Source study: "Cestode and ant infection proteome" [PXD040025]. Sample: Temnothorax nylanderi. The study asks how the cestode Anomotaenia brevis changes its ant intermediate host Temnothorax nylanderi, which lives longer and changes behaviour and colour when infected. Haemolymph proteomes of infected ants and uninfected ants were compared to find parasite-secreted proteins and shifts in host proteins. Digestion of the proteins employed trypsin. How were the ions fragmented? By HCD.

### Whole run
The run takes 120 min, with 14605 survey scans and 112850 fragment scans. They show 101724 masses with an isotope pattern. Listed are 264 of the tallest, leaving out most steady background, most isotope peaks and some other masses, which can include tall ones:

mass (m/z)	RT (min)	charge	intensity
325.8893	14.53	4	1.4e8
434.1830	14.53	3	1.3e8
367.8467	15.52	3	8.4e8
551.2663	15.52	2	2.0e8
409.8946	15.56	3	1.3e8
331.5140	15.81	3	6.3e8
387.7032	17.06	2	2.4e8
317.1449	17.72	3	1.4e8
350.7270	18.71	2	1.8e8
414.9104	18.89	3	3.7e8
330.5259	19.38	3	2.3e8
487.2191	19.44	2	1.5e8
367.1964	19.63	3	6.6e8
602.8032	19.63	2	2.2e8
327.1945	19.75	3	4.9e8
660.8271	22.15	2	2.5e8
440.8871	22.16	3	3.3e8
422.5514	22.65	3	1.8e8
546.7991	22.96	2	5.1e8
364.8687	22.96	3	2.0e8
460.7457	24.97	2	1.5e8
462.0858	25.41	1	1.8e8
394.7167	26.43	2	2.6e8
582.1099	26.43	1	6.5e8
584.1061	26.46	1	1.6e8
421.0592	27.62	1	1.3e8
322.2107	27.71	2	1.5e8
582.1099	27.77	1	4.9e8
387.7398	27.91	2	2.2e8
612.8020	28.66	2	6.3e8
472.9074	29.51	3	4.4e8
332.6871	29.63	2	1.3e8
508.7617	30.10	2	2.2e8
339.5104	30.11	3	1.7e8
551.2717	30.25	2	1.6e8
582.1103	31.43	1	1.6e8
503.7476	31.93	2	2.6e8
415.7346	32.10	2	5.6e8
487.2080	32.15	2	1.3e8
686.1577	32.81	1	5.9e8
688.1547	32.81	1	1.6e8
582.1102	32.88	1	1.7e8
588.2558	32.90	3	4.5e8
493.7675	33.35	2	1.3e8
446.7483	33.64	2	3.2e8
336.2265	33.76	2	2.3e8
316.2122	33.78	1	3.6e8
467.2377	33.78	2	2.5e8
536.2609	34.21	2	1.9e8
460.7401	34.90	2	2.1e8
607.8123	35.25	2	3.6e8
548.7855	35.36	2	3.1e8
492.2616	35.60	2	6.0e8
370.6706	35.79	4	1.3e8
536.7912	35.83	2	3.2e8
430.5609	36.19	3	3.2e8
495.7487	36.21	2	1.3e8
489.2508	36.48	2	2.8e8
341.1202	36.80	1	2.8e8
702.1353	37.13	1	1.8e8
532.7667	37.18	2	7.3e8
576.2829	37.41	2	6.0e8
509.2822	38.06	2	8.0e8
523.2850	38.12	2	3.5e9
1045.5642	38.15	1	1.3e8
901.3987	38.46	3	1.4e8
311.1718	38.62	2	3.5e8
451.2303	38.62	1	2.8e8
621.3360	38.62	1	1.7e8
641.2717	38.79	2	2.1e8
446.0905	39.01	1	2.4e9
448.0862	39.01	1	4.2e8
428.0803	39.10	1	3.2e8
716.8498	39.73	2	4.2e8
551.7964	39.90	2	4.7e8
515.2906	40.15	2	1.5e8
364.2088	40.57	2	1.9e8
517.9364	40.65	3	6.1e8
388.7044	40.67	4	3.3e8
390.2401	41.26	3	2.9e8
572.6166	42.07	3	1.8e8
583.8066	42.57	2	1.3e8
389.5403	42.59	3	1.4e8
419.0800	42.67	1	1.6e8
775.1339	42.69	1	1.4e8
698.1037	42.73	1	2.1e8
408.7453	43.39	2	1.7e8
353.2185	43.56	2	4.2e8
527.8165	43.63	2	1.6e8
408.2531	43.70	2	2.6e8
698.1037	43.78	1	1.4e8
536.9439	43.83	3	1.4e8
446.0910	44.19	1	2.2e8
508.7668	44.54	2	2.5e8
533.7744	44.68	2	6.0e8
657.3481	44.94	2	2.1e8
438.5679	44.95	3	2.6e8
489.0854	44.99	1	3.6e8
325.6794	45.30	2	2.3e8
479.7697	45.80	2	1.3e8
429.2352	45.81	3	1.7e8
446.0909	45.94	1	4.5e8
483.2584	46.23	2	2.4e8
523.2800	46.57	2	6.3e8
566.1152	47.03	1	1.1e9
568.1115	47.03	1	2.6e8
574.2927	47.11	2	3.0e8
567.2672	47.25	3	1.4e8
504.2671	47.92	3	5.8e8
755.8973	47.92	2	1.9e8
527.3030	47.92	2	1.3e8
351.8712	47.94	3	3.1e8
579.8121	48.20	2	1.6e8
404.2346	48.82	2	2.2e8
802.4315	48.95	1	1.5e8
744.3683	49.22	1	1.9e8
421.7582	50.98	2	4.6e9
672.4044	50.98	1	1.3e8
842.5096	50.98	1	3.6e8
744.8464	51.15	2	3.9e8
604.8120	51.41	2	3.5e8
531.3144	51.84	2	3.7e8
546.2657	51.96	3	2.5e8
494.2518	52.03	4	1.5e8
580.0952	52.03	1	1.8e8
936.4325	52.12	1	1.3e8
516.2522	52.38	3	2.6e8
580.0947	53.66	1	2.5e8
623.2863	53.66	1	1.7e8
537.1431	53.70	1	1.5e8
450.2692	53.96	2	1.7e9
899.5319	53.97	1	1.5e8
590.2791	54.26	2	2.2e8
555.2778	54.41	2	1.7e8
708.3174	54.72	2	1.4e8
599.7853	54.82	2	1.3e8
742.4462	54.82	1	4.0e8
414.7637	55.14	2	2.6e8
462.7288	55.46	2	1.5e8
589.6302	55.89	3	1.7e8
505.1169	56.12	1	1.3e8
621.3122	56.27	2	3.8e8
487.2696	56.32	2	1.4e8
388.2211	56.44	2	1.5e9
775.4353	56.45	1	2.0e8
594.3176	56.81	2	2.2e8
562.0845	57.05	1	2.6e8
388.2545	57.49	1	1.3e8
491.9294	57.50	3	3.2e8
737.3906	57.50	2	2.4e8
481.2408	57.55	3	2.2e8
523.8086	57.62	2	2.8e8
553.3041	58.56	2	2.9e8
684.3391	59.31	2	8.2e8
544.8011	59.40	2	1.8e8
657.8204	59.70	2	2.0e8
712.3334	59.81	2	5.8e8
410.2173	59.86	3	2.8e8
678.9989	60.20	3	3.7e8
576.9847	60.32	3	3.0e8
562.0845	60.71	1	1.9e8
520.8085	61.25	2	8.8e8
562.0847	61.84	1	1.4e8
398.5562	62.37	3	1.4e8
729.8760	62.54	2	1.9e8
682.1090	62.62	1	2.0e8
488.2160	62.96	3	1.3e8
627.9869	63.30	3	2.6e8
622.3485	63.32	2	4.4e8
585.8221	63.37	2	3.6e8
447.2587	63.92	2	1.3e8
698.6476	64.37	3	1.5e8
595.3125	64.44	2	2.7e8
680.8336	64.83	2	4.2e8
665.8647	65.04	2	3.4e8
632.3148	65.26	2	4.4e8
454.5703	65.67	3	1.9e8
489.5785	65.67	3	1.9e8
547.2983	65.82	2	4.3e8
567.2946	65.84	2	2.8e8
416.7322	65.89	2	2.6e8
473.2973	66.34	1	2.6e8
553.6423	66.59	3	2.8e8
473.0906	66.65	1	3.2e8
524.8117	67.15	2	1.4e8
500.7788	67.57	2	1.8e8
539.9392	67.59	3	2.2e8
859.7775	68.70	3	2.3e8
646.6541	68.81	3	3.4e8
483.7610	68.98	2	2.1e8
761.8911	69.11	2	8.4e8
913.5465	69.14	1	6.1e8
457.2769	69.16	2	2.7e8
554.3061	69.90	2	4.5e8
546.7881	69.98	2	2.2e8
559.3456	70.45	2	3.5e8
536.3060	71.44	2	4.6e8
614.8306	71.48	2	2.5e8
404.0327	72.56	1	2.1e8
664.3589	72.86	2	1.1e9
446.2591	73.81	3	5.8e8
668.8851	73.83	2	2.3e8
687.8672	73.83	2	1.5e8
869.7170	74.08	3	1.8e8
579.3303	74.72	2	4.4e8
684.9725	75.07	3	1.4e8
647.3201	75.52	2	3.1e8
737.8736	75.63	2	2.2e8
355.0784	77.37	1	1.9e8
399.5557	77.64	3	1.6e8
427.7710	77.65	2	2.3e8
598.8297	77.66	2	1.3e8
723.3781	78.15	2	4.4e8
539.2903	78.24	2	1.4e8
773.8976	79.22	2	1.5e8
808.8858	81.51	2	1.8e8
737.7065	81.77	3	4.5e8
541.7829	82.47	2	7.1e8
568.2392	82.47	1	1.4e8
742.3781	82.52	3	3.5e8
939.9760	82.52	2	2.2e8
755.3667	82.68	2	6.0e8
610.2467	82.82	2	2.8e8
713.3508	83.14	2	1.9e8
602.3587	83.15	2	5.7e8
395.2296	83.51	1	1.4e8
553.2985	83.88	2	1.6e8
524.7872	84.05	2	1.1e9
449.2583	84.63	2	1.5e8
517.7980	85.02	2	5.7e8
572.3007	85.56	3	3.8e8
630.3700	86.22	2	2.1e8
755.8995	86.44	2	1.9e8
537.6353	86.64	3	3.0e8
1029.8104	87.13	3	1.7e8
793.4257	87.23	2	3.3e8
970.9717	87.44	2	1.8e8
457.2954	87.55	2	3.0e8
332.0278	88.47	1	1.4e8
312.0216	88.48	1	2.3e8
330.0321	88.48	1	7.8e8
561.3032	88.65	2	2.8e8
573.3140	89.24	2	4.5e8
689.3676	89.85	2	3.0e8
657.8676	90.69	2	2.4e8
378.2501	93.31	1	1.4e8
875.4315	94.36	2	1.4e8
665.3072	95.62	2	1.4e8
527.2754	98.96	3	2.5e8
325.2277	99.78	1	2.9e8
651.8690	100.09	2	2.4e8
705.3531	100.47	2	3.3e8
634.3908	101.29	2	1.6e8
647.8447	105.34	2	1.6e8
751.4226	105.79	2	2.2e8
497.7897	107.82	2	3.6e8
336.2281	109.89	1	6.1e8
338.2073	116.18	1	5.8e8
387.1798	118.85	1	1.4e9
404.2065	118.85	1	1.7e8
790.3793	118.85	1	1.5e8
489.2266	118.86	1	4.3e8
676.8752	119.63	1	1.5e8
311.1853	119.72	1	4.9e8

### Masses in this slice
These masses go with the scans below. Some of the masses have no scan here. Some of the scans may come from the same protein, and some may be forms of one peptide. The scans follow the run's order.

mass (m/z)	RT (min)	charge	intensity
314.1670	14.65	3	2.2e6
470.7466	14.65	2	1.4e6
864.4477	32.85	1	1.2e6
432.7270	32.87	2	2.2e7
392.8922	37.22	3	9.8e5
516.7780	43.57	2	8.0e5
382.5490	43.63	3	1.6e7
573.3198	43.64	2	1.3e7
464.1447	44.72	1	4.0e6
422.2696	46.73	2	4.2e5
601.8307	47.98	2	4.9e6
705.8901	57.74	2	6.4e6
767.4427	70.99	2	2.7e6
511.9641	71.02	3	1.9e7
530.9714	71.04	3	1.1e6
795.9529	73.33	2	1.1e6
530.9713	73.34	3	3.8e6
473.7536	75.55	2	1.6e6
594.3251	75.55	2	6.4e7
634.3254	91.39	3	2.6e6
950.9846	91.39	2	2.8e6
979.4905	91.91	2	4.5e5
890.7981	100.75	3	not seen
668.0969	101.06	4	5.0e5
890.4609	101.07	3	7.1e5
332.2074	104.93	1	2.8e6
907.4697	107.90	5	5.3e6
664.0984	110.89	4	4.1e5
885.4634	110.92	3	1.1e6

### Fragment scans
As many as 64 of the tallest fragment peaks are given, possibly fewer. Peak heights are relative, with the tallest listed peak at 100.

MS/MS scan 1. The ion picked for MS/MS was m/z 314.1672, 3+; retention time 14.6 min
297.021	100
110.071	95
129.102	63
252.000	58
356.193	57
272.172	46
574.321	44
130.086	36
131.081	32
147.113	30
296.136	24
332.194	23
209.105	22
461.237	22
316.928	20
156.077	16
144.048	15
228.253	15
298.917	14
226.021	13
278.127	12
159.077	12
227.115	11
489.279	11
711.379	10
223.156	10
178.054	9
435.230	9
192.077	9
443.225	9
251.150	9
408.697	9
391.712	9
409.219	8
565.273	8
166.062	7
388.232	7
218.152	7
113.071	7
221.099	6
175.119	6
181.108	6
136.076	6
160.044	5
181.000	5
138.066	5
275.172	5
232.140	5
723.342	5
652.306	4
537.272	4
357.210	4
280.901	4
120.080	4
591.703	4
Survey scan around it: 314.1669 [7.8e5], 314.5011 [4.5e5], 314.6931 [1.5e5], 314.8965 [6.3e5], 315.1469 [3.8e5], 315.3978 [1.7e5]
Fragment annotation: y1 +K at 147.113 | y2 +A at 218.152 | y3 +G at 275.172 | y4 +G at 332.194 | y5 +E at 461.237 | y6 +L at 574.321 | y7 +H at 711.379 | y7^2 at 356.193 | y8^2 +A at 391.712 | y9^2 +S at 435.230 | b2 +AS at 159.077 | b8 at 723.342 | y1-H2O at 129.102 | y1-NH3 at 130.086 | y5-H2O at 443.225 | a2 at 131.081 | internal AH-CO at 181.108 | internal AH at 209.105 | internal HL-CO at 223.156 | internal HL at 251.150 | internal SAH-H2O at 278.127 | internal SAH at 296.136 | internal SAHL at 409.219 | immonium H at 110.071
Ranked matches:
1. ASAHLEGGAK (99%)

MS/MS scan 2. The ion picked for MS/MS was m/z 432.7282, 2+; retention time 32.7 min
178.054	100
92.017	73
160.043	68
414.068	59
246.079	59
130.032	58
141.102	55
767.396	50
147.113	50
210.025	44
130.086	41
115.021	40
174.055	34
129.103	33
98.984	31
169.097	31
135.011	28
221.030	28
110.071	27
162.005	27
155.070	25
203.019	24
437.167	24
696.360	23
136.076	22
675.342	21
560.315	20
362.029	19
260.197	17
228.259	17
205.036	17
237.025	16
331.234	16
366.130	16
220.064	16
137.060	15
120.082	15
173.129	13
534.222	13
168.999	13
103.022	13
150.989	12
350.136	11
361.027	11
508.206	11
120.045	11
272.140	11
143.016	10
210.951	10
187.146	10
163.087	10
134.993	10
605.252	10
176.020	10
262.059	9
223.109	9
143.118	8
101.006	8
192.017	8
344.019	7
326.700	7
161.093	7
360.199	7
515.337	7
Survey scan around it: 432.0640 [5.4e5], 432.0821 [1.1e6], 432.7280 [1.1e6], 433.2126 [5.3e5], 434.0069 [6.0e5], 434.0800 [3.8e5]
Fragment annotation: y1 +K at 147.113 | y2 +I at 260.197 | y3 +A at 331.234 | y6 +SYD at 696.360 | y7 +A at 767.396 | b2 +PA at 169.097 | b5 +SYD at 534.222 | b6 +A at 605.252 | y1-H2O at 129.103 | y1-NH3 at 130.086 | a2 at 141.102 | internal YDA at 350.136 | internal SYD at 366.130 | internal ASYD at 437.167 | immonium Y at 136.076
Ranked matches:
1. PASYDAIK (98%)

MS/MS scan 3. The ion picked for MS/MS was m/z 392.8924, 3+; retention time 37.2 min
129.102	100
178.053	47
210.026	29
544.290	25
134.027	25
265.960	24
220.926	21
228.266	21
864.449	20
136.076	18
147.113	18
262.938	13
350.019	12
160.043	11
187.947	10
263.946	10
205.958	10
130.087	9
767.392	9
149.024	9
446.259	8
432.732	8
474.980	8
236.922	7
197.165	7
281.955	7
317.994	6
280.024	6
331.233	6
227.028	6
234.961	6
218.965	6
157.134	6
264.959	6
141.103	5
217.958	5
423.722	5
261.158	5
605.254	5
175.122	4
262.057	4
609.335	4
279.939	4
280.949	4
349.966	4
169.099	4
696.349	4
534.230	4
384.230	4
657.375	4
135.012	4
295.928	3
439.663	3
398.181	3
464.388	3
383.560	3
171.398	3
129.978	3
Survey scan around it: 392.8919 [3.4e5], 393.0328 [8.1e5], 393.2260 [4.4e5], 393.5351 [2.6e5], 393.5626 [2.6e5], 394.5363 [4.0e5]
Relative to scan 2, the neutral mass is about 312.21 Da heavier. Shared peaks include that scan's y1, y3, y6 and y7.
Fragment annotation: y1 +K at 147.113 | y3 +AI at 331.233 | y4 +D at 446.259 | y5 +Y at 609.335 | y6 +S at 696.349 | y7 +A at 767.392 | y8 +P at 864.449 | y8^2 at 432.732 | b8^2 at 423.722 | y1-H2O at 129.102 | y1-NH3 at 130.087 | a2 at 157.134 | immonium Y at 136.076
Ranked matches:
1. LAKPASYDAIK (99%)

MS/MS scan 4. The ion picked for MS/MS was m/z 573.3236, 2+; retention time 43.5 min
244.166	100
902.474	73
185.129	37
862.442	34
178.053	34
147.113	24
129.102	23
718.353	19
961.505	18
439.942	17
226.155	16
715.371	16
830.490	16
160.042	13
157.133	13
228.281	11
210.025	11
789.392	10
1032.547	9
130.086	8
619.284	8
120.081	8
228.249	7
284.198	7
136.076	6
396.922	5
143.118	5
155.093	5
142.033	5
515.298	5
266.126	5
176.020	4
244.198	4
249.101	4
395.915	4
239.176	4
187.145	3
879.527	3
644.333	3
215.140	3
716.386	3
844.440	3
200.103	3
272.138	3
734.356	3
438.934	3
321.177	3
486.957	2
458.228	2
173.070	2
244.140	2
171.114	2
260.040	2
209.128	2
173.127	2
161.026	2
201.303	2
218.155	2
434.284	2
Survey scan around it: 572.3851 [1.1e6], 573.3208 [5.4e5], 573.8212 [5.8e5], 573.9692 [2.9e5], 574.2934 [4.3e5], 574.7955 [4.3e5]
Fragment annotation: y1 +K at 147.113 | y2 +P at 244.166 | y4 +RD at 515.298 | y5 +E at 644.333 | y6 +A at 715.371 | y7 +F at 862.442 | y8 +V at 961.505 | y9 +A at 1032.547 | b2 +IA at 185.129 | b3 +V at 284.198 | b8 at 902.474 | y1-H2O at 129.102 | y1-NH3 at 130.086 | y2-H2O at 226.155 | y7-H2O at 844.440 | a2 at 157.133 | internal AV-CO at 143.118 | internal AV at 171.114 | immonium F at 120.081
Ranked matches:
1. IAVFAERDPK (90%)

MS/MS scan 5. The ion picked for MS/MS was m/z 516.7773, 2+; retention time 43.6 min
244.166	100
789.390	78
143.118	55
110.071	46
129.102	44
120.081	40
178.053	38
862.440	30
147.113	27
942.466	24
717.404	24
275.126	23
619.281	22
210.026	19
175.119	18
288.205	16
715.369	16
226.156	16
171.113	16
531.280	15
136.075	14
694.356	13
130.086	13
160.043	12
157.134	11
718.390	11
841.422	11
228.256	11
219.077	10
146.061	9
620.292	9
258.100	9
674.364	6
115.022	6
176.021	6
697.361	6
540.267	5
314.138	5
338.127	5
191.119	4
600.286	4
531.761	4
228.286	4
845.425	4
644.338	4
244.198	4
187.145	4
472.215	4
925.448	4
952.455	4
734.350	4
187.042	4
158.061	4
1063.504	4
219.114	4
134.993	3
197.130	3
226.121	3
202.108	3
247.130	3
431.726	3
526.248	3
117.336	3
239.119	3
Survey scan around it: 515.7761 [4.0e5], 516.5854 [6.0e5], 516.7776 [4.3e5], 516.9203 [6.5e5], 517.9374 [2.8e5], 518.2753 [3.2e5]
Against scan 4, this peptide measures about 113.09 Da lighter. Recurring here: scan 4's y1, y2, y5, y6 and y7. Shifted by that mass: scan 4's b8 to 789.390 (b7 here).
Fragment annotation: y1 +K at 147.113 | y2 +P at 244.166 | y5 +ERD at 644.338 | y6 +A at 715.369 | y7 +F at 862.440 | y7^2 at 431.726 | b2 +AV at 171.113 | b6 at 674.364 | b7 +D at 789.390 | y1-H2O at 129.102 | y1-NH3 at 130.086 | y2-H2O at 226.156 | y6-H2O at 697.361 | a2 at 143.118 | internal FA-CO at 191.119 | internal FA at 219.114 | internal AERD at 472.215 | immonium F at 120.081
Ranked matches:
1. AVFAERDPK (99%)

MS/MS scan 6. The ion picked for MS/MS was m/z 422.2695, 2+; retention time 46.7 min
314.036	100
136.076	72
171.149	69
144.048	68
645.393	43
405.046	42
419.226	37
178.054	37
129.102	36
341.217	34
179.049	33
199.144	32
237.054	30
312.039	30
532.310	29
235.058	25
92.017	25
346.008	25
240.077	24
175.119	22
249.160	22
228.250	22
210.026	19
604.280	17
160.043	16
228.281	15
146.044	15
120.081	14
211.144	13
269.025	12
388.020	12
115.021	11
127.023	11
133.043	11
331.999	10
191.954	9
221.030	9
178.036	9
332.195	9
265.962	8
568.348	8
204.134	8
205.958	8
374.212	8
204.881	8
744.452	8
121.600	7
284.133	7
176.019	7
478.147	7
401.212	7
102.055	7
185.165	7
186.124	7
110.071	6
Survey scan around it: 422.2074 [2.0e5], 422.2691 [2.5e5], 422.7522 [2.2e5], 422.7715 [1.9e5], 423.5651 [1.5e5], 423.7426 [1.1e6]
Fragment annotation: y2 +GK at 204.134 | y4 +GA at 332.195 | y5 +S at 419.226 | y6 +L at 532.310 | y7 +I at 645.393 | y8 +V at 744.452 | b2 +VV at 199.144 | y1-H2O at 129.102 | y2-H2O at 186.124 | y5-H2O at 401.212 | a2 at 171.149
Ranked matches:
1. VVILSGAGK (99%)

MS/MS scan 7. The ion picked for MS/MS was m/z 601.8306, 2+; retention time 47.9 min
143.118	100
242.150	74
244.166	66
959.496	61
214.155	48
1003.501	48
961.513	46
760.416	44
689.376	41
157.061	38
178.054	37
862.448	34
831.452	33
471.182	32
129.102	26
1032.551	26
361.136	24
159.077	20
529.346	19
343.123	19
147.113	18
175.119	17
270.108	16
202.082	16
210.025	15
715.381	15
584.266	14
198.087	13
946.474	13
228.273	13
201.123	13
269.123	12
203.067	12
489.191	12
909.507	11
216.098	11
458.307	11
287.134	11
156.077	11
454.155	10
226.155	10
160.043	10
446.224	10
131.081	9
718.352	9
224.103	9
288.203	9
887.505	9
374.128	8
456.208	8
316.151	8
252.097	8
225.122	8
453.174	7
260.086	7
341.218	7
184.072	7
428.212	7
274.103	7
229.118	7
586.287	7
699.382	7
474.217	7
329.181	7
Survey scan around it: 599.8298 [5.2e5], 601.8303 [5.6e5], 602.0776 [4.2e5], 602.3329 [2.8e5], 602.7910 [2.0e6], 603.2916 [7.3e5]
Against scan 4, the neutral mass is about 57.01 Da heavier. The peaks in common include scan 4's y1, y2, y6, y7, y8 and y9. Shifted by that mass: that scan's b2 to 242.150, b3 to 341.218, b8 to 959.496.
Fragment annotation: y1 +K at 147.113 | y2 +P at 244.166 | y6 at 715.381 | y7 +F at 862.448 | y8 +V at 961.513 | y9 +A at 1032.551 | b2 +[Carbamidomethyl]-IA at 242.150 | b3 +V at 341.218 | b8 at 959.496 | y1-H2O at 129.102 | y2-H2O at 226.155 | a1 at 143.118 | a2 at 214.155
Ranked matches:
1. [Carbamidomethyl]-IAVFAERDPK (70%)

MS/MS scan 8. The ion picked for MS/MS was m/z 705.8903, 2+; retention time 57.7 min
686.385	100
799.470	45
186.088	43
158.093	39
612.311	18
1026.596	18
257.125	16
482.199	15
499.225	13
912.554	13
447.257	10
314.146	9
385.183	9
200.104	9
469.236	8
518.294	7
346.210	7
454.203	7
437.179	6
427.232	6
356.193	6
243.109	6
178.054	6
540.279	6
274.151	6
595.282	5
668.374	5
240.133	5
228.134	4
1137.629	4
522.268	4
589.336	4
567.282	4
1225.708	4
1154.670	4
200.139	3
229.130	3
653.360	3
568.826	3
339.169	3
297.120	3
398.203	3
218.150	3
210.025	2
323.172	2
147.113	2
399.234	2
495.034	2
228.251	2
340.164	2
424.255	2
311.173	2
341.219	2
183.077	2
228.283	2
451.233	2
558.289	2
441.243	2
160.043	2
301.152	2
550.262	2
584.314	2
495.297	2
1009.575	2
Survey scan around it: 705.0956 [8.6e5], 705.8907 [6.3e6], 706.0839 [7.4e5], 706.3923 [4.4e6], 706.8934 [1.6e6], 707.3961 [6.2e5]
Fragment annotation: y1 +K at 147.113 | y2 +A at 218.150 | y4 +GA at 346.210 | y5 +T at 447.257 | y6 +A at 518.294 | y7 +A at 589.336 | y8 +P at 686.385 | y9 +I at 799.470 | y10 +I at 912.554 | y11 +N at 1026.596 | b2 +[Carbamidomethyl]-GA at 186.088 | b3 +A at 257.125 | b4 +Q at 385.183 | b5 +N at 499.225 | b6 +I at 612.311 | y2-H2O at 200.139 | y8-H2O at 668.374 | y11-NH3 at 1009.575 | y12-NH3 at 1137.629 | y12-H2O^2 at 568.826 | b5-NH3 at 482.199 | b6-NH3 at 595.282 | a2 at 158.093 | a3 at 229.130 | a6 at 584.314 | internal AQ at 200.104 | internal NI at 228.134 | internal PAA at 240.133 | internal QN at 243.109 | internal AATG at 301.152 | internal AQN at 314.146 | internal NII at 341.219 | internal QNI at 356.193 | internal PAATG at 398.203 | internal AQNI at 427.232
Ranked matches:
1. [Carbamidomethyl]-GAAQNIIPAATGAAK (75%)

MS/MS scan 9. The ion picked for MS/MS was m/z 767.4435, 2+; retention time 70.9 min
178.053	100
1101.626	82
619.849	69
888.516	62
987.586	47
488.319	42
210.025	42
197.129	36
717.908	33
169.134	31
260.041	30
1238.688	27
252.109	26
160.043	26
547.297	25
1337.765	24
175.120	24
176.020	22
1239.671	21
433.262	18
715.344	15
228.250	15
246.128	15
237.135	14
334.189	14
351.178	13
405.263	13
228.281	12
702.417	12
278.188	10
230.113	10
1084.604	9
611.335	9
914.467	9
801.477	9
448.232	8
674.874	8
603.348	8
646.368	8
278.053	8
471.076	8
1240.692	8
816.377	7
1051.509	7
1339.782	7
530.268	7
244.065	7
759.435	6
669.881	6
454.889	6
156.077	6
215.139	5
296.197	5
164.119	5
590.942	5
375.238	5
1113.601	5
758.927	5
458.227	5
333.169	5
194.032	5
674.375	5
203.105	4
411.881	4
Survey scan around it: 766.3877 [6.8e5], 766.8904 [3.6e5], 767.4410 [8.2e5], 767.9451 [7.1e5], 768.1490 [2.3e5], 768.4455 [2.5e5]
Fragment annotation: y1 +R at 175.120 | y3 +TV at 375.238 | y4 +L at 488.319 | y5 +D at 603.348 | y6 +V at 702.417 | y7 +V at 801.477 | y8 +S at 888.516 | y9 +V at 987.586 | y10 +N at 1101.626 | y11 +H at 1238.688 | y11^2 at 619.849 | y12 +V at 1337.765 | y13^2 +P at 717.908 | b2 +VP at 197.129 | b3 +V at 296.197 | b4 +H at 433.262 | b5 +N at 547.297 | b6 +V at 646.368 | y10-NH3 at 1084.604 | y11-NH3^2 at 611.335 | b3-H2O at 278.188 | b5-NH3 at 530.268 | a2 at 169.134 | a4 at 405.263 | prec-NH3^2 at 758.927 | internal LT at 215.139 | internal VH at 237.135 | internal HN at 252.109 | internal PVH at 334.189 | internal VHN at 351.178 | internal PVHN at 448.232 | prec-NH3^2 isotope at 759.435
Ranked matches:
1. VPVHNVSVVDLTVR (99%)

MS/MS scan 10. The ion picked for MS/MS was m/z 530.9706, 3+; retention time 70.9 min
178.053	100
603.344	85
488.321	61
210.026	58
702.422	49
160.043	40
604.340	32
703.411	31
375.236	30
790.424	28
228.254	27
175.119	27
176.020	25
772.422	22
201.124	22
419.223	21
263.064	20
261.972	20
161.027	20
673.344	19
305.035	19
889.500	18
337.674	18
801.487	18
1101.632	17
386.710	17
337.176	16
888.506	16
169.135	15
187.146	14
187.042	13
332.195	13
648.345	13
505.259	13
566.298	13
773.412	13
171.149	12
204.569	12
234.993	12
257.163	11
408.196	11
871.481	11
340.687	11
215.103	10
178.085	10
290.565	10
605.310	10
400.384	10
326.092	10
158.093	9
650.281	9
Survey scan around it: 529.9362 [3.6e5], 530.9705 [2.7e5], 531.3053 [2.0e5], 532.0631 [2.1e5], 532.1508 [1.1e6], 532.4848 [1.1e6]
Fragment annotation: y1 +R at 175.119 | y3 +TV at 375.236 | y4 +L at 488.321 | y5 +D at 603.344 | y6 +V at 702.422 | y7 +V at 801.487 | y8 +S at 888.506 | y10 +NV at 1101.632 | b7 at 790.424 | b8 +V at 889.500 | y1-NH3 at 158.093 | y2-NH3 at 257.163 | b7-H2O at 772.422 | b7-H2O^2 at 386.710 | b8-H2O at 871.481
Ranked matches:
1. [Carbamidomethyl]-VPVHNVSVVDLTVR (40%)
2. VPVH[Carbamidomethyl]NVSVVDLTVR (30%)

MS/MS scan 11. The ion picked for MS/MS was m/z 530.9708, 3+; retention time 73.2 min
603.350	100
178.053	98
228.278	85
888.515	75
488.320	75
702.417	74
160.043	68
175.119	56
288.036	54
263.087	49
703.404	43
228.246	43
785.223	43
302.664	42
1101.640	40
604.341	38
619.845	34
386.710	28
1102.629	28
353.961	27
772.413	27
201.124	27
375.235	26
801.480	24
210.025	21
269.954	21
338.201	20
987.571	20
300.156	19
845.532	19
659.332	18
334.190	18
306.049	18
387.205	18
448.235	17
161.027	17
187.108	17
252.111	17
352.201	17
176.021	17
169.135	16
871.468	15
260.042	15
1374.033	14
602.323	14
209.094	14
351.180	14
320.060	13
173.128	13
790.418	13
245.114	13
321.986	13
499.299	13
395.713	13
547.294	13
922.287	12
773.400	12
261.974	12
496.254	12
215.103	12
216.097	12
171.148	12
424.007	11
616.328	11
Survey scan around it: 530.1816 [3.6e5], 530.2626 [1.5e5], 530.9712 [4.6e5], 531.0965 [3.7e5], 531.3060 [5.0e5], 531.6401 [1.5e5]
Relative to scan 9, this peptide measures about 57.02 Da heavier. Recurring here: scan 9's y4, y5, y6, y7, y8, y9, y10 and y11^2.
Fragment annotation: y1 +R at 175.119 | y3 +TV at 375.235 | y4 +L at 488.320 | y5 +D at 603.350 | y6 +V at 702.417 | y7 +V at 801.480 | y8 +S at 888.515 | y9 +V at 987.571 | y10 +N at 1101.640 | y11^2 +H at 619.845 | b5^2 at 302.664 | b6^2 +V at 352.201 | b7 +S at 790.418 | b7^2 at 395.713 | b7-H2O at 772.413 | b7-NH3 at 773.400 | b7-H2O^2 at 386.710 | b7-NH3^2 at 387.205 | b8-H2O at 871.468 | internal PVH at 334.190 | internal VHN at 351.180
Ranked matches:
1. [Carbamidomethyl]-VPVHNVSVVDLTVR (70%)

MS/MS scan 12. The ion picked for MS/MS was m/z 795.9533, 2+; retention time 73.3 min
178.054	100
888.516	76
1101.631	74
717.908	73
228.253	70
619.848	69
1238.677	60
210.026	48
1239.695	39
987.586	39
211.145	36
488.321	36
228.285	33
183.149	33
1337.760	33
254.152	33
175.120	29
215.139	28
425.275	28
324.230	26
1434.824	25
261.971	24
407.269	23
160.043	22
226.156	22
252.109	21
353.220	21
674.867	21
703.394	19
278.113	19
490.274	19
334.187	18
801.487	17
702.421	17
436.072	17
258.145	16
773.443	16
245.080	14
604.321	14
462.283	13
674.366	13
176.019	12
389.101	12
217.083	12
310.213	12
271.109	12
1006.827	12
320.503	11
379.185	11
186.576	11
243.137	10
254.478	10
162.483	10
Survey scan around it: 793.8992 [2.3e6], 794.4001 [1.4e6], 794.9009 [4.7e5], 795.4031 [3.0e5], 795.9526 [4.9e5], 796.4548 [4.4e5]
Relative to scan 9, the neutral mass is about 57.02 Da heavier. Recurring here: that scan's y7, y8, y9, y10, y11, y11^2, y12 and y13^2. Shifted by that mass: that scan's b2 to 254.152, b3 to 353.220, b4 to 490.274, b5 to 604.321, b6 to 703.394.
Fragment annotation: y1 +R at 175.120 | y4 +LTV at 488.321 | y6 +VD at 702.421 | y7 +V at 801.487 | y8 +S at 888.516 | y9 +V at 987.586 | y10 +N at 1101.631 | y11 +H at 1238.677 | y11^2 at 619.848 | y12 +V at 1337.760 | y13 +P at 1434.824 | y13^2 at 717.908 | b2 +[Carbamidomethyl]-VP at 254.152 | b3 +V at 353.220 | b4 +H at 490.274 | b5 +N at 604.321 | b6 +V at 703.394 | a2 at 226.156 | a4 at 462.283 | internal LT at 215.139 | internal HN at 252.109 | internal PVH at 334.187
Ranked matches:
1. [Carbamidomethyl]-VPVHNVSVVDLTVR (85%)

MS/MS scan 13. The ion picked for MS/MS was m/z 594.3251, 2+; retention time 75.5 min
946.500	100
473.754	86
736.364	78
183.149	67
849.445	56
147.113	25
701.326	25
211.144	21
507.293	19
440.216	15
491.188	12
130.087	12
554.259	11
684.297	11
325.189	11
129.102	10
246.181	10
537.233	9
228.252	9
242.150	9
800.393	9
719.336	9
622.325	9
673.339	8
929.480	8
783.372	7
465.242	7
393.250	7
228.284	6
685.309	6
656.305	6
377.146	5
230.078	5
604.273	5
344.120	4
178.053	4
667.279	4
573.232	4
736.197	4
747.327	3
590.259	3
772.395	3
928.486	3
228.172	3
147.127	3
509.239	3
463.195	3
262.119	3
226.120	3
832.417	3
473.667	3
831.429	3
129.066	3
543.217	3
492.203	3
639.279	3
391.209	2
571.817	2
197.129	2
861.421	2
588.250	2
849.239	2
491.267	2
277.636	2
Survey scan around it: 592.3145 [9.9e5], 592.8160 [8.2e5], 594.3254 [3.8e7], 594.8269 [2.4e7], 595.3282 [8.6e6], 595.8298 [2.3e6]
Fragment annotation: y1 +K at 147.113 | y2 +V at 246.181 | y3 +F at 393.250 | y4 +N at 507.293 | y5 +D at 622.325 | y6 +N at 736.364 | y7 +L at 849.445 | y8 +P at 946.500 | y8^2 at 473.754 | b2 +AG at 129.066 | b3 +I at 242.150 | y1-H2O at 129.102 | y1-NH3 at 130.087 | y2-H2O at 228.172 | y6-NH3 at 719.336 | y7-H2O at 831.429 | y7-NH3 at 832.417 | y8-H2O at 928.486 | y8-NH3 at 929.480 | y8-NH3^2 at 465.242 | internal IP-CO at 183.149 | internal IP at 211.144 | internal ND at 230.078 | internal NF at 262.119 | internal PLN at 325.189 | internal NDN at 344.120 | internal DNF at 377.146 | internal PLND at 440.216 | internal NDNF at 491.188 | internal PLNDN at 554.259 | internal PLNDNF at 701.326
Ranked matches:
1. AGIPLNDNFVK (99%)

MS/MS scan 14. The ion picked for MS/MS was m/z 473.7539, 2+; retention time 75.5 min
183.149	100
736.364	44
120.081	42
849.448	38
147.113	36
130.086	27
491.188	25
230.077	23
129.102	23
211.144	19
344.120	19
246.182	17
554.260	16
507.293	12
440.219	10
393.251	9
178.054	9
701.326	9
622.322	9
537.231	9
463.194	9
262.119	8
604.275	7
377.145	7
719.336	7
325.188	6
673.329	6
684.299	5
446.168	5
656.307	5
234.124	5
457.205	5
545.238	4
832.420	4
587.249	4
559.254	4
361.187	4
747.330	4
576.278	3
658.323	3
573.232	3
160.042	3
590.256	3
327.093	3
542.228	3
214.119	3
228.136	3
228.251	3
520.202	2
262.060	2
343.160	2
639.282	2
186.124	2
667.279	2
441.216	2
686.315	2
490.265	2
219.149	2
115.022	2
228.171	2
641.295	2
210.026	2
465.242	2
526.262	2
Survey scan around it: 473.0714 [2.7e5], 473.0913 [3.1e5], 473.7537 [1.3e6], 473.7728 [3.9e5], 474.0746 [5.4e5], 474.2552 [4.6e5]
Relative to scan 13, the neutral mass is about 241.14 Da lighter. The two peak together, so the shorter may have broken off the longer in the ion source. Shared peaks include that scan's y1, y2, y3, y4, y5, y6 and y7.
Fragment annotation: y1 +K at 147.113 | y2 +V at 246.182 | y3 +F at 393.251 | y4 +N at 507.293 | y5 +D at 622.322 | y6 +N at 736.364 | y7 +L at 849.448 | b2 +PL at 211.144 | b3 +N at 325.188 | b4 +D at 440.219 | b5 +N at 554.260 | b6 +F at 701.326 | y1-H2O at 129.102 | y1-NH3 at 130.086 | y2-H2O at 228.171 | y4-NH3 at 490.265 | y6-NH3 at 719.336 | y7-NH3 at 832.420 | b5-NH3 at 537.231 | b6-NH3 at 684.299 | a2 at 183.149 | a5 at 526.262 | a6 at 673.329 | prec-NH3^2 at 465.242 | internal LN at 228.136 | internal ND at 230.077 | internal NF-CO at 234.124 | internal NF at 262.119 | internal LND at 343.160 | internal NDN at 344.120 | internal NFV at 361.187 | internal DNF at 377.145 | internal LNDN at 457.205 | internal NDNF at 491.188 | immonium F at 120.081
Ranked matches:
1. PLNDNFVK (99%)

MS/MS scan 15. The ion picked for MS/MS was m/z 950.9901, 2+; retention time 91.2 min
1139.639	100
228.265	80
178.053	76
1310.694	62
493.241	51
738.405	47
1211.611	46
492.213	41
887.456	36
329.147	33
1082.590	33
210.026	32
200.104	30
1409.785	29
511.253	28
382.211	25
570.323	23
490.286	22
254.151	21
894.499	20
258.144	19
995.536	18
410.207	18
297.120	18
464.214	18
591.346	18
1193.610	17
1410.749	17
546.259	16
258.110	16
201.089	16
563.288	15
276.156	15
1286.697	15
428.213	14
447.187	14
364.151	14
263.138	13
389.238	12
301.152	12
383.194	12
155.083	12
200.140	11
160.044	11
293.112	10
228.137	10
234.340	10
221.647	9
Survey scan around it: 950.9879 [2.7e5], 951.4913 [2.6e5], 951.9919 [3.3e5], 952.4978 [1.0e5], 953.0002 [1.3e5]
Fragment annotation: y2 +EK at 276.156 | y3 +I at 389.238 | y4 +T at 490.286 | y5 +T at 591.346 | y6 +F at 738.405 | y8 +GV at 894.499 | y9 +T at 995.536 | y10 +S at 1082.590 | y11 +E at 1211.611 | y12 +V at 1310.694 | b3 +AGA at 200.104 | b4 +E at 329.147 | b5 +Y at 492.213 | y2-H2O at 258.144 | y11-H2O at 1193.610 | a4 at 301.152 | a5 at 464.214 | internal GAE at 258.110 | internal AEY at 364.151
Ranked matches:
1. AGAEYVVESTGVFTTIEK (90%)

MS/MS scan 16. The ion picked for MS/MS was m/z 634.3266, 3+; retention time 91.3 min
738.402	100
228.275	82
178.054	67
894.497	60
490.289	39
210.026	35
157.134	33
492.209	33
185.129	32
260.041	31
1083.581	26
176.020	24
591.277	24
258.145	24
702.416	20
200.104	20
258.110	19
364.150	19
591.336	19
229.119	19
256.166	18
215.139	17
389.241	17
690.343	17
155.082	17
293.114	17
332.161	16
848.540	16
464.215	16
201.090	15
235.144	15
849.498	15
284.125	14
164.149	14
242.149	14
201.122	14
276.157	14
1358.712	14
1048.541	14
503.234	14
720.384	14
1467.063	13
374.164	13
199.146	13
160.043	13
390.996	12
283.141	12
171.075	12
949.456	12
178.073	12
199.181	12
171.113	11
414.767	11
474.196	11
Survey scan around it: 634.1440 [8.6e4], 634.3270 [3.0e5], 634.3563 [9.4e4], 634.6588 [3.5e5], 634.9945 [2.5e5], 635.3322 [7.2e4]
The same neutral mass as scan 15, in a different charge state and at about the same time. Shared peaks include scan 15's b3, b5, y2, y3, y4, y5, y6 and y8.
Fragment annotation: y2 +EK at 276.157 | y3 +I at 389.241 | y4 +T at 490.289 | y5 +T at 591.336 | y6 +F at 738.402 | y8 +GV at 894.497 | b3 +AGA at 200.104 | b5 +EY at 492.209 | b6 +V at 591.277 | b7 +V at 690.343 | y2-H2O at 258.145 | b5-H2O at 474.196 | a5 at 464.215 | internal GAE at 258.110 | internal AEY at 364.150
Ranked matches:
1. AGAEYVVESTGVFTTIEK (99%)

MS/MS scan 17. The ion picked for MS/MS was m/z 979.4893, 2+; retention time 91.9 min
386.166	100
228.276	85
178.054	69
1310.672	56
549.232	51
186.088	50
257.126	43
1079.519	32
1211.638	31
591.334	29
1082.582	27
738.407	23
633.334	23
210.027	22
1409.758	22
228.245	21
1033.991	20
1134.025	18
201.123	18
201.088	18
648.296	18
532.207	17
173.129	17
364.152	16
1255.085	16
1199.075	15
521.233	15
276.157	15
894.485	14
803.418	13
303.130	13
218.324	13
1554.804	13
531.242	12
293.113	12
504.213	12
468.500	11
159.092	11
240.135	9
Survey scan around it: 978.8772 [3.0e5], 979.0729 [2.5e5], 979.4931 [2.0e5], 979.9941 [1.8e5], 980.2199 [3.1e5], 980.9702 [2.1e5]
Relative to scan 15, this peptide measures about 57.00 Da heavier. Shared peaks include scan 15's y2, y5, y6, y8, y10 and y12.
Fragment annotation: y2 +EK at 276.157 | y5 +TTI at 591.334 | y6 +F at 738.407 | y8 +GV at 894.485 | y10 +ST at 1082.582 | y11 +E at 1211.638 | y12 +V at 1310.672 | y13 +V at 1409.758 | b2 +[Carbamidomethyl]-AG at 186.088 | b3 +A at 257.126 | b4 +E at 386.166 | b5 +Y at 549.232 | b6 +V at 648.296 | y14-H2O at 1554.804 | a5 at 521.233 | internal AE at 201.088 | internal EY at 293.113 | internal AEY at 364.152
Ranked matches:
1. [Carbamidomethyl]-AGAEYVVESTGVFTTIEK (70%)

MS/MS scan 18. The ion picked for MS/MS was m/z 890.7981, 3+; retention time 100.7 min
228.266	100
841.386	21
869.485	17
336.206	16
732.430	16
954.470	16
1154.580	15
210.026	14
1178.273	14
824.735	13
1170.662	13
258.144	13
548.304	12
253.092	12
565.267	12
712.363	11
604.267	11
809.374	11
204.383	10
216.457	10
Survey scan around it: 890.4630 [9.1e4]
Fragment annotation: y5 at 548.304 | y7 +AI at 732.430 | y8 +H at 869.485 | y11 +TTV at 1170.662 | b3 +VVH at 336.206 | b5 +DN at 565.267 | b7 +FE at 841.386 | b8 +I at 954.470 | y2-NH3 at 258.144
Ranked matches:
1. VVHDNFEIVEGLM[Oxidation]TTVHAITATQK selected as M+1 (90%)

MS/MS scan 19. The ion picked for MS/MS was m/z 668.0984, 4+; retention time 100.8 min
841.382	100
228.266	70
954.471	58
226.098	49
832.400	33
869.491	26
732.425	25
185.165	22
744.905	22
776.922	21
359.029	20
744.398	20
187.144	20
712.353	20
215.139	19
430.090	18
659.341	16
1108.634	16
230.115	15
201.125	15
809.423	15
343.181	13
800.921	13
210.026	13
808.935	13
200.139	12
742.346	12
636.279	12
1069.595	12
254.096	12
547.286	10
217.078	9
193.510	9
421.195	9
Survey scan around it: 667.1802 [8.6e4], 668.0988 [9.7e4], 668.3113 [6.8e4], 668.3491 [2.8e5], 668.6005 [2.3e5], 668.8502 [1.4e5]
Fragment annotation: y7 at 732.425 | y8 +H at 869.491 | y10 +TV at 1069.595 | y12^2 +M[Oxidation]T at 659.341 | y14^2 +GL at 744.398 | y15^2 +E at 808.935 | b6 at 712.353 | b7 +E at 841.382 | b7^2 at 421.195 | b8 +I at 954.471 | y15-CH4SO^2 at 776.922 | y14^2 isotope at 744.905
Ranked matches:
1. VVHDNFEIVEGLM[Oxidation]TTVHAITATQK (90%)

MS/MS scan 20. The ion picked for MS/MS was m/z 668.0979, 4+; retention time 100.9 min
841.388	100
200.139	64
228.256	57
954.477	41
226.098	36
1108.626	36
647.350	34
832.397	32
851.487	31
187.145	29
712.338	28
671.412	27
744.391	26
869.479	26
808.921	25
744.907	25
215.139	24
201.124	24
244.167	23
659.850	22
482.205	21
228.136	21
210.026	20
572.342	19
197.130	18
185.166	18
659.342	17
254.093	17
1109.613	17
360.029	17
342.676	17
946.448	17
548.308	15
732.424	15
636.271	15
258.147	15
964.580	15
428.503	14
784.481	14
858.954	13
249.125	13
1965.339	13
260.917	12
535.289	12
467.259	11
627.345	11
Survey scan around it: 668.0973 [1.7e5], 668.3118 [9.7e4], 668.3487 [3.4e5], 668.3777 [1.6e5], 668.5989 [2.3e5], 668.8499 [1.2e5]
The same precursor as scan 19 and at about the same time. Shared peaks include that scan's b6, b7, b8, y7, y8, y12^2, y14^2 and y15^2.
Fragment annotation: y5 at 548.308 | y7 +AI at 732.424 | y8 +H at 869.479 | y12^2 at 659.342 | y14^2 +GL at 744.391 | y15^2 +E at 808.921 | b6 at 712.338 | b7 +E at 841.388 | b8 +I at 954.477 | y2-NH3 at 258.147 | y8-H2O at 851.487 | y12-CH4SO^2 at 627.345
Ranked matches:
1. VVHDNFEIVEGLM[Oxidation]TTVHAITATQK (90%)

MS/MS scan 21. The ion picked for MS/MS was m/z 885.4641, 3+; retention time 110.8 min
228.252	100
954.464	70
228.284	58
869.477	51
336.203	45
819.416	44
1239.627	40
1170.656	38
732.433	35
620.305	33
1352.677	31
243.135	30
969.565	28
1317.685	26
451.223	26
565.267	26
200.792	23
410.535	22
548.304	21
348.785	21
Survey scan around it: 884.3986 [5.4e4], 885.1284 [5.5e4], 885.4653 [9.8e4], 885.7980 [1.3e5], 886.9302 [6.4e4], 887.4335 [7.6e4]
Fragment annotation: y5 at 548.304 | y7 +AI at 732.433 | y8 +H at 869.477 | y11 +TTV at 1170.656 | b3 +VVH at 336.203 | b4 +D at 451.223 | b5 +N at 565.267 | b8 +FEI at 954.464 | b11^2 +VEG at 620.305 | b12 +L at 1352.677 | internal EI at 243.135
Ranked matches:
1. VVHDNFEIVEGLMTTVHAITATQK selected as M+1 (90%)

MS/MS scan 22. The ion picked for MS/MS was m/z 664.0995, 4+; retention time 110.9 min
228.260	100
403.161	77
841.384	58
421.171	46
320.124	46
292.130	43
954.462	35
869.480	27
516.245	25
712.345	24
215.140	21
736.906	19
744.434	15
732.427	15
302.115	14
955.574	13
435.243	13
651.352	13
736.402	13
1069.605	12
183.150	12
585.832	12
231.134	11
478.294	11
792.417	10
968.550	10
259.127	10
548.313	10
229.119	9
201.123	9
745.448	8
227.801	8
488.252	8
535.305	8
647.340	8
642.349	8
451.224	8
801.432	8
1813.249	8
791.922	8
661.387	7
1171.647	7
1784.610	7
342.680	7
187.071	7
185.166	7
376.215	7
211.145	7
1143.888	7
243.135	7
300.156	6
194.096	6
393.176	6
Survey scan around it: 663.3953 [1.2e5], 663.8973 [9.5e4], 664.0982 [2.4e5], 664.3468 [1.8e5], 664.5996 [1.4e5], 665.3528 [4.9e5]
Compared with scan 20, this peptide measures about 15.99 Da lighter. The peaks in common include that scan's b6, b7, b8, y5, y7 and y8. Shifted by that mass, divided by the ion's charge: scan 20's y12^2 to 651.352, y14^2 to 736.402.
Fragment annotation: y3 +TQK at 376.215 | y5 +TA at 548.313 | y6 +I at 661.387 | y7 +A at 732.427 | y8 +H at 869.480 | y8^2 at 435.243 | y9 +V at 968.550 | y10 +T at 1069.605 | y10^2 at 535.305 | y11^2 +T at 585.832 | y12^2 +M at 651.352 | y14^2 +GL at 736.402 | b4 at 451.224 | b6 +NF at 712.345 | b7 +E at 841.384 | b8 +I at 954.462 | y12-H2O^2 at 642.349 | y15-H2O^2 at 791.922 | y15-NH3^2 at 792.417 | internal EGL at 300.156 | y14^2 isotope at 736.906
Ranked matches:
1. VVHDNFEIVEGLMTTVHAITATQK (99%)

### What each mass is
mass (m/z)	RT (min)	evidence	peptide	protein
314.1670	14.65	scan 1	ASAHLEGGAK	Glyceraldehyde-3-phosphate dehydrogenase (A0A6J1QTZ3)
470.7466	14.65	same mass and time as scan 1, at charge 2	ASAHLEGGAK	Glyceraldehyde-3-phosphate dehydrogenase (A0A6J1QTZ3)
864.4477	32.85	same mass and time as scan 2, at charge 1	PASYDAIK	Glyceraldehyde-3-phosphate dehydrogenase (A0A6J1QTZ3)
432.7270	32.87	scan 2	PASYDAIK	Glyceraldehyde-3-phosphate dehydrogenase (A0A6J1QTZ3)
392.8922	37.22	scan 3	LAKPASYDAIK	Glyceraldehyde-3-phosphate dehydrogenase (A0A6J1QTZ3)
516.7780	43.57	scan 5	AVFAERDPK	Glyceraldehyde-3-phosphate dehydrogenase (A0A6J1QTZ3)
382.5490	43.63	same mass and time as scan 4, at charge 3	IAVFAERDPK	Glyceraldehyde-3-phosphate dehydrogenase (A0A6J1QTZ3)
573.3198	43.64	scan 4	IAVFAERDPK	Glyceraldehyde-3-phosphate dehydrogenase (A0A6J1QTZ3)
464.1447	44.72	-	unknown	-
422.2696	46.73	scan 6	VVILSGAGK	Delta(3,5)-Delta(2,4)-dienoyl-CoA isomerase, mitochondrial (A0A6J1QD86)
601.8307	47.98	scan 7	[Carbamidomethyl]-IAVFAERDPK (uncertain)	Glyceraldehyde-3-phosphate dehydrogenase (A0A6J1QTZ3), if the peptide is right
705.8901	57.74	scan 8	[Carbamidomethyl]-GAAQNIIPAATGAAK (uncertain)	Glyceraldehyde-3-phosphate dehydrogenase (A0A6J1QTZ3), if the peptide is right
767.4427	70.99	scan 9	VPVHNVSVVDLTVR	Glyceraldehyde-3-phosphate dehydrogenase (A0A6J1QTZ3)
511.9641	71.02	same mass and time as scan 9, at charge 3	VPVHNVSVVDLTVR	Glyceraldehyde-3-phosphate dehydrogenase (A0A6J1QTZ3)
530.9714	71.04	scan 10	[Carbamidomethyl]-VPVHNVSVVDLTVR (only a guess)	Glyceraldehyde-3-phosphate dehydrogenase (A0A6J1QTZ3), if the peptide is right
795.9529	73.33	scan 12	[Carbamidomethyl]-VPVHNVSVVDLTVR	Glyceraldehyde-3-phosphate dehydrogenase (A0A6J1QTZ3)
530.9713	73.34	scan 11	[Carbamidomethyl]-VPVHNVSVVDLTVR (uncertain)	Glyceraldehyde-3-phosphate dehydrogenase (A0A6J1QTZ3), if the peptide is right
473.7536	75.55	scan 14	PLNDNFVK	Glyceraldehyde-3-phosphate dehydrogenase (A0A6J1QTZ3)
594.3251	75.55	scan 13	AGIPLNDNFVK	Glyceraldehyde-3-phosphate dehydrogenase (A0A6J1QTZ3)
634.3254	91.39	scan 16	AGAEYVVESTGVFTTIEK	Glyceraldehyde-3-phosphate dehydrogenase (A0A6J1QTZ3)
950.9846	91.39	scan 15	AGAEYVVESTGVFTTIEK	Glyceraldehyde-3-phosphate dehydrogenase (A0A6J1QTZ3)
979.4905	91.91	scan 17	[Carbamidomethyl]-AGAEYVVESTGVFTTIEK (uncertain)	Glyceraldehyde-3-phosphate dehydrogenase (A0A6J1QTZ3), if the peptide is right
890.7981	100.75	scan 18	VVHDNFEIVEGLM[Oxidation]TTVHAITATQK selected as M+1	Glyceraldehyde-3-phosphate dehydrogenase (A0A6J1QTZ3)
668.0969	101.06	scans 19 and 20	VVHDNFEIVEGLM[Oxidation]TTVHAITATQK	Glyceraldehyde-3-phosphate dehydrogenase (A0A6J1QTZ3)
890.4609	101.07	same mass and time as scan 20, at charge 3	VVHDNFEIVEGLM[Oxidation]TTVHAITATQK	Glyceraldehyde-3-phosphate dehydrogenase (A0A6J1QTZ3)
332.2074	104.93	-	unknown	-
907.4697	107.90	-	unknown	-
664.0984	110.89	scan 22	VVHDNFEIVEGLMTTVHAITATQK	Glyceraldehyde-3-phosphate dehydrogenase (A0A6J1QTZ3)
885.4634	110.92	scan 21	VVHDNFEIVEGLMTTVHAITATQK selected as M+1	Glyceraldehyde-3-phosphate dehydrogenase (A0A6J1QTZ3)

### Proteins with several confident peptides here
- Scans 1, 2, 3, 4, 5, 9, 12, 13, 14, 15, 16, 18, 19, 20, 21 and 22: 10 peptides of Glyceraldehyde-3-phosphate dehydrogenase (LOC112463661, A0A6J1QTZ3, Temnothorax curvispinosus). These scans cover residues 71-80, 87-114, 160-183, 232-256 and 296-306 of its 333 residues. Scans 7, 8, 10, 11 and 17 may belong here too.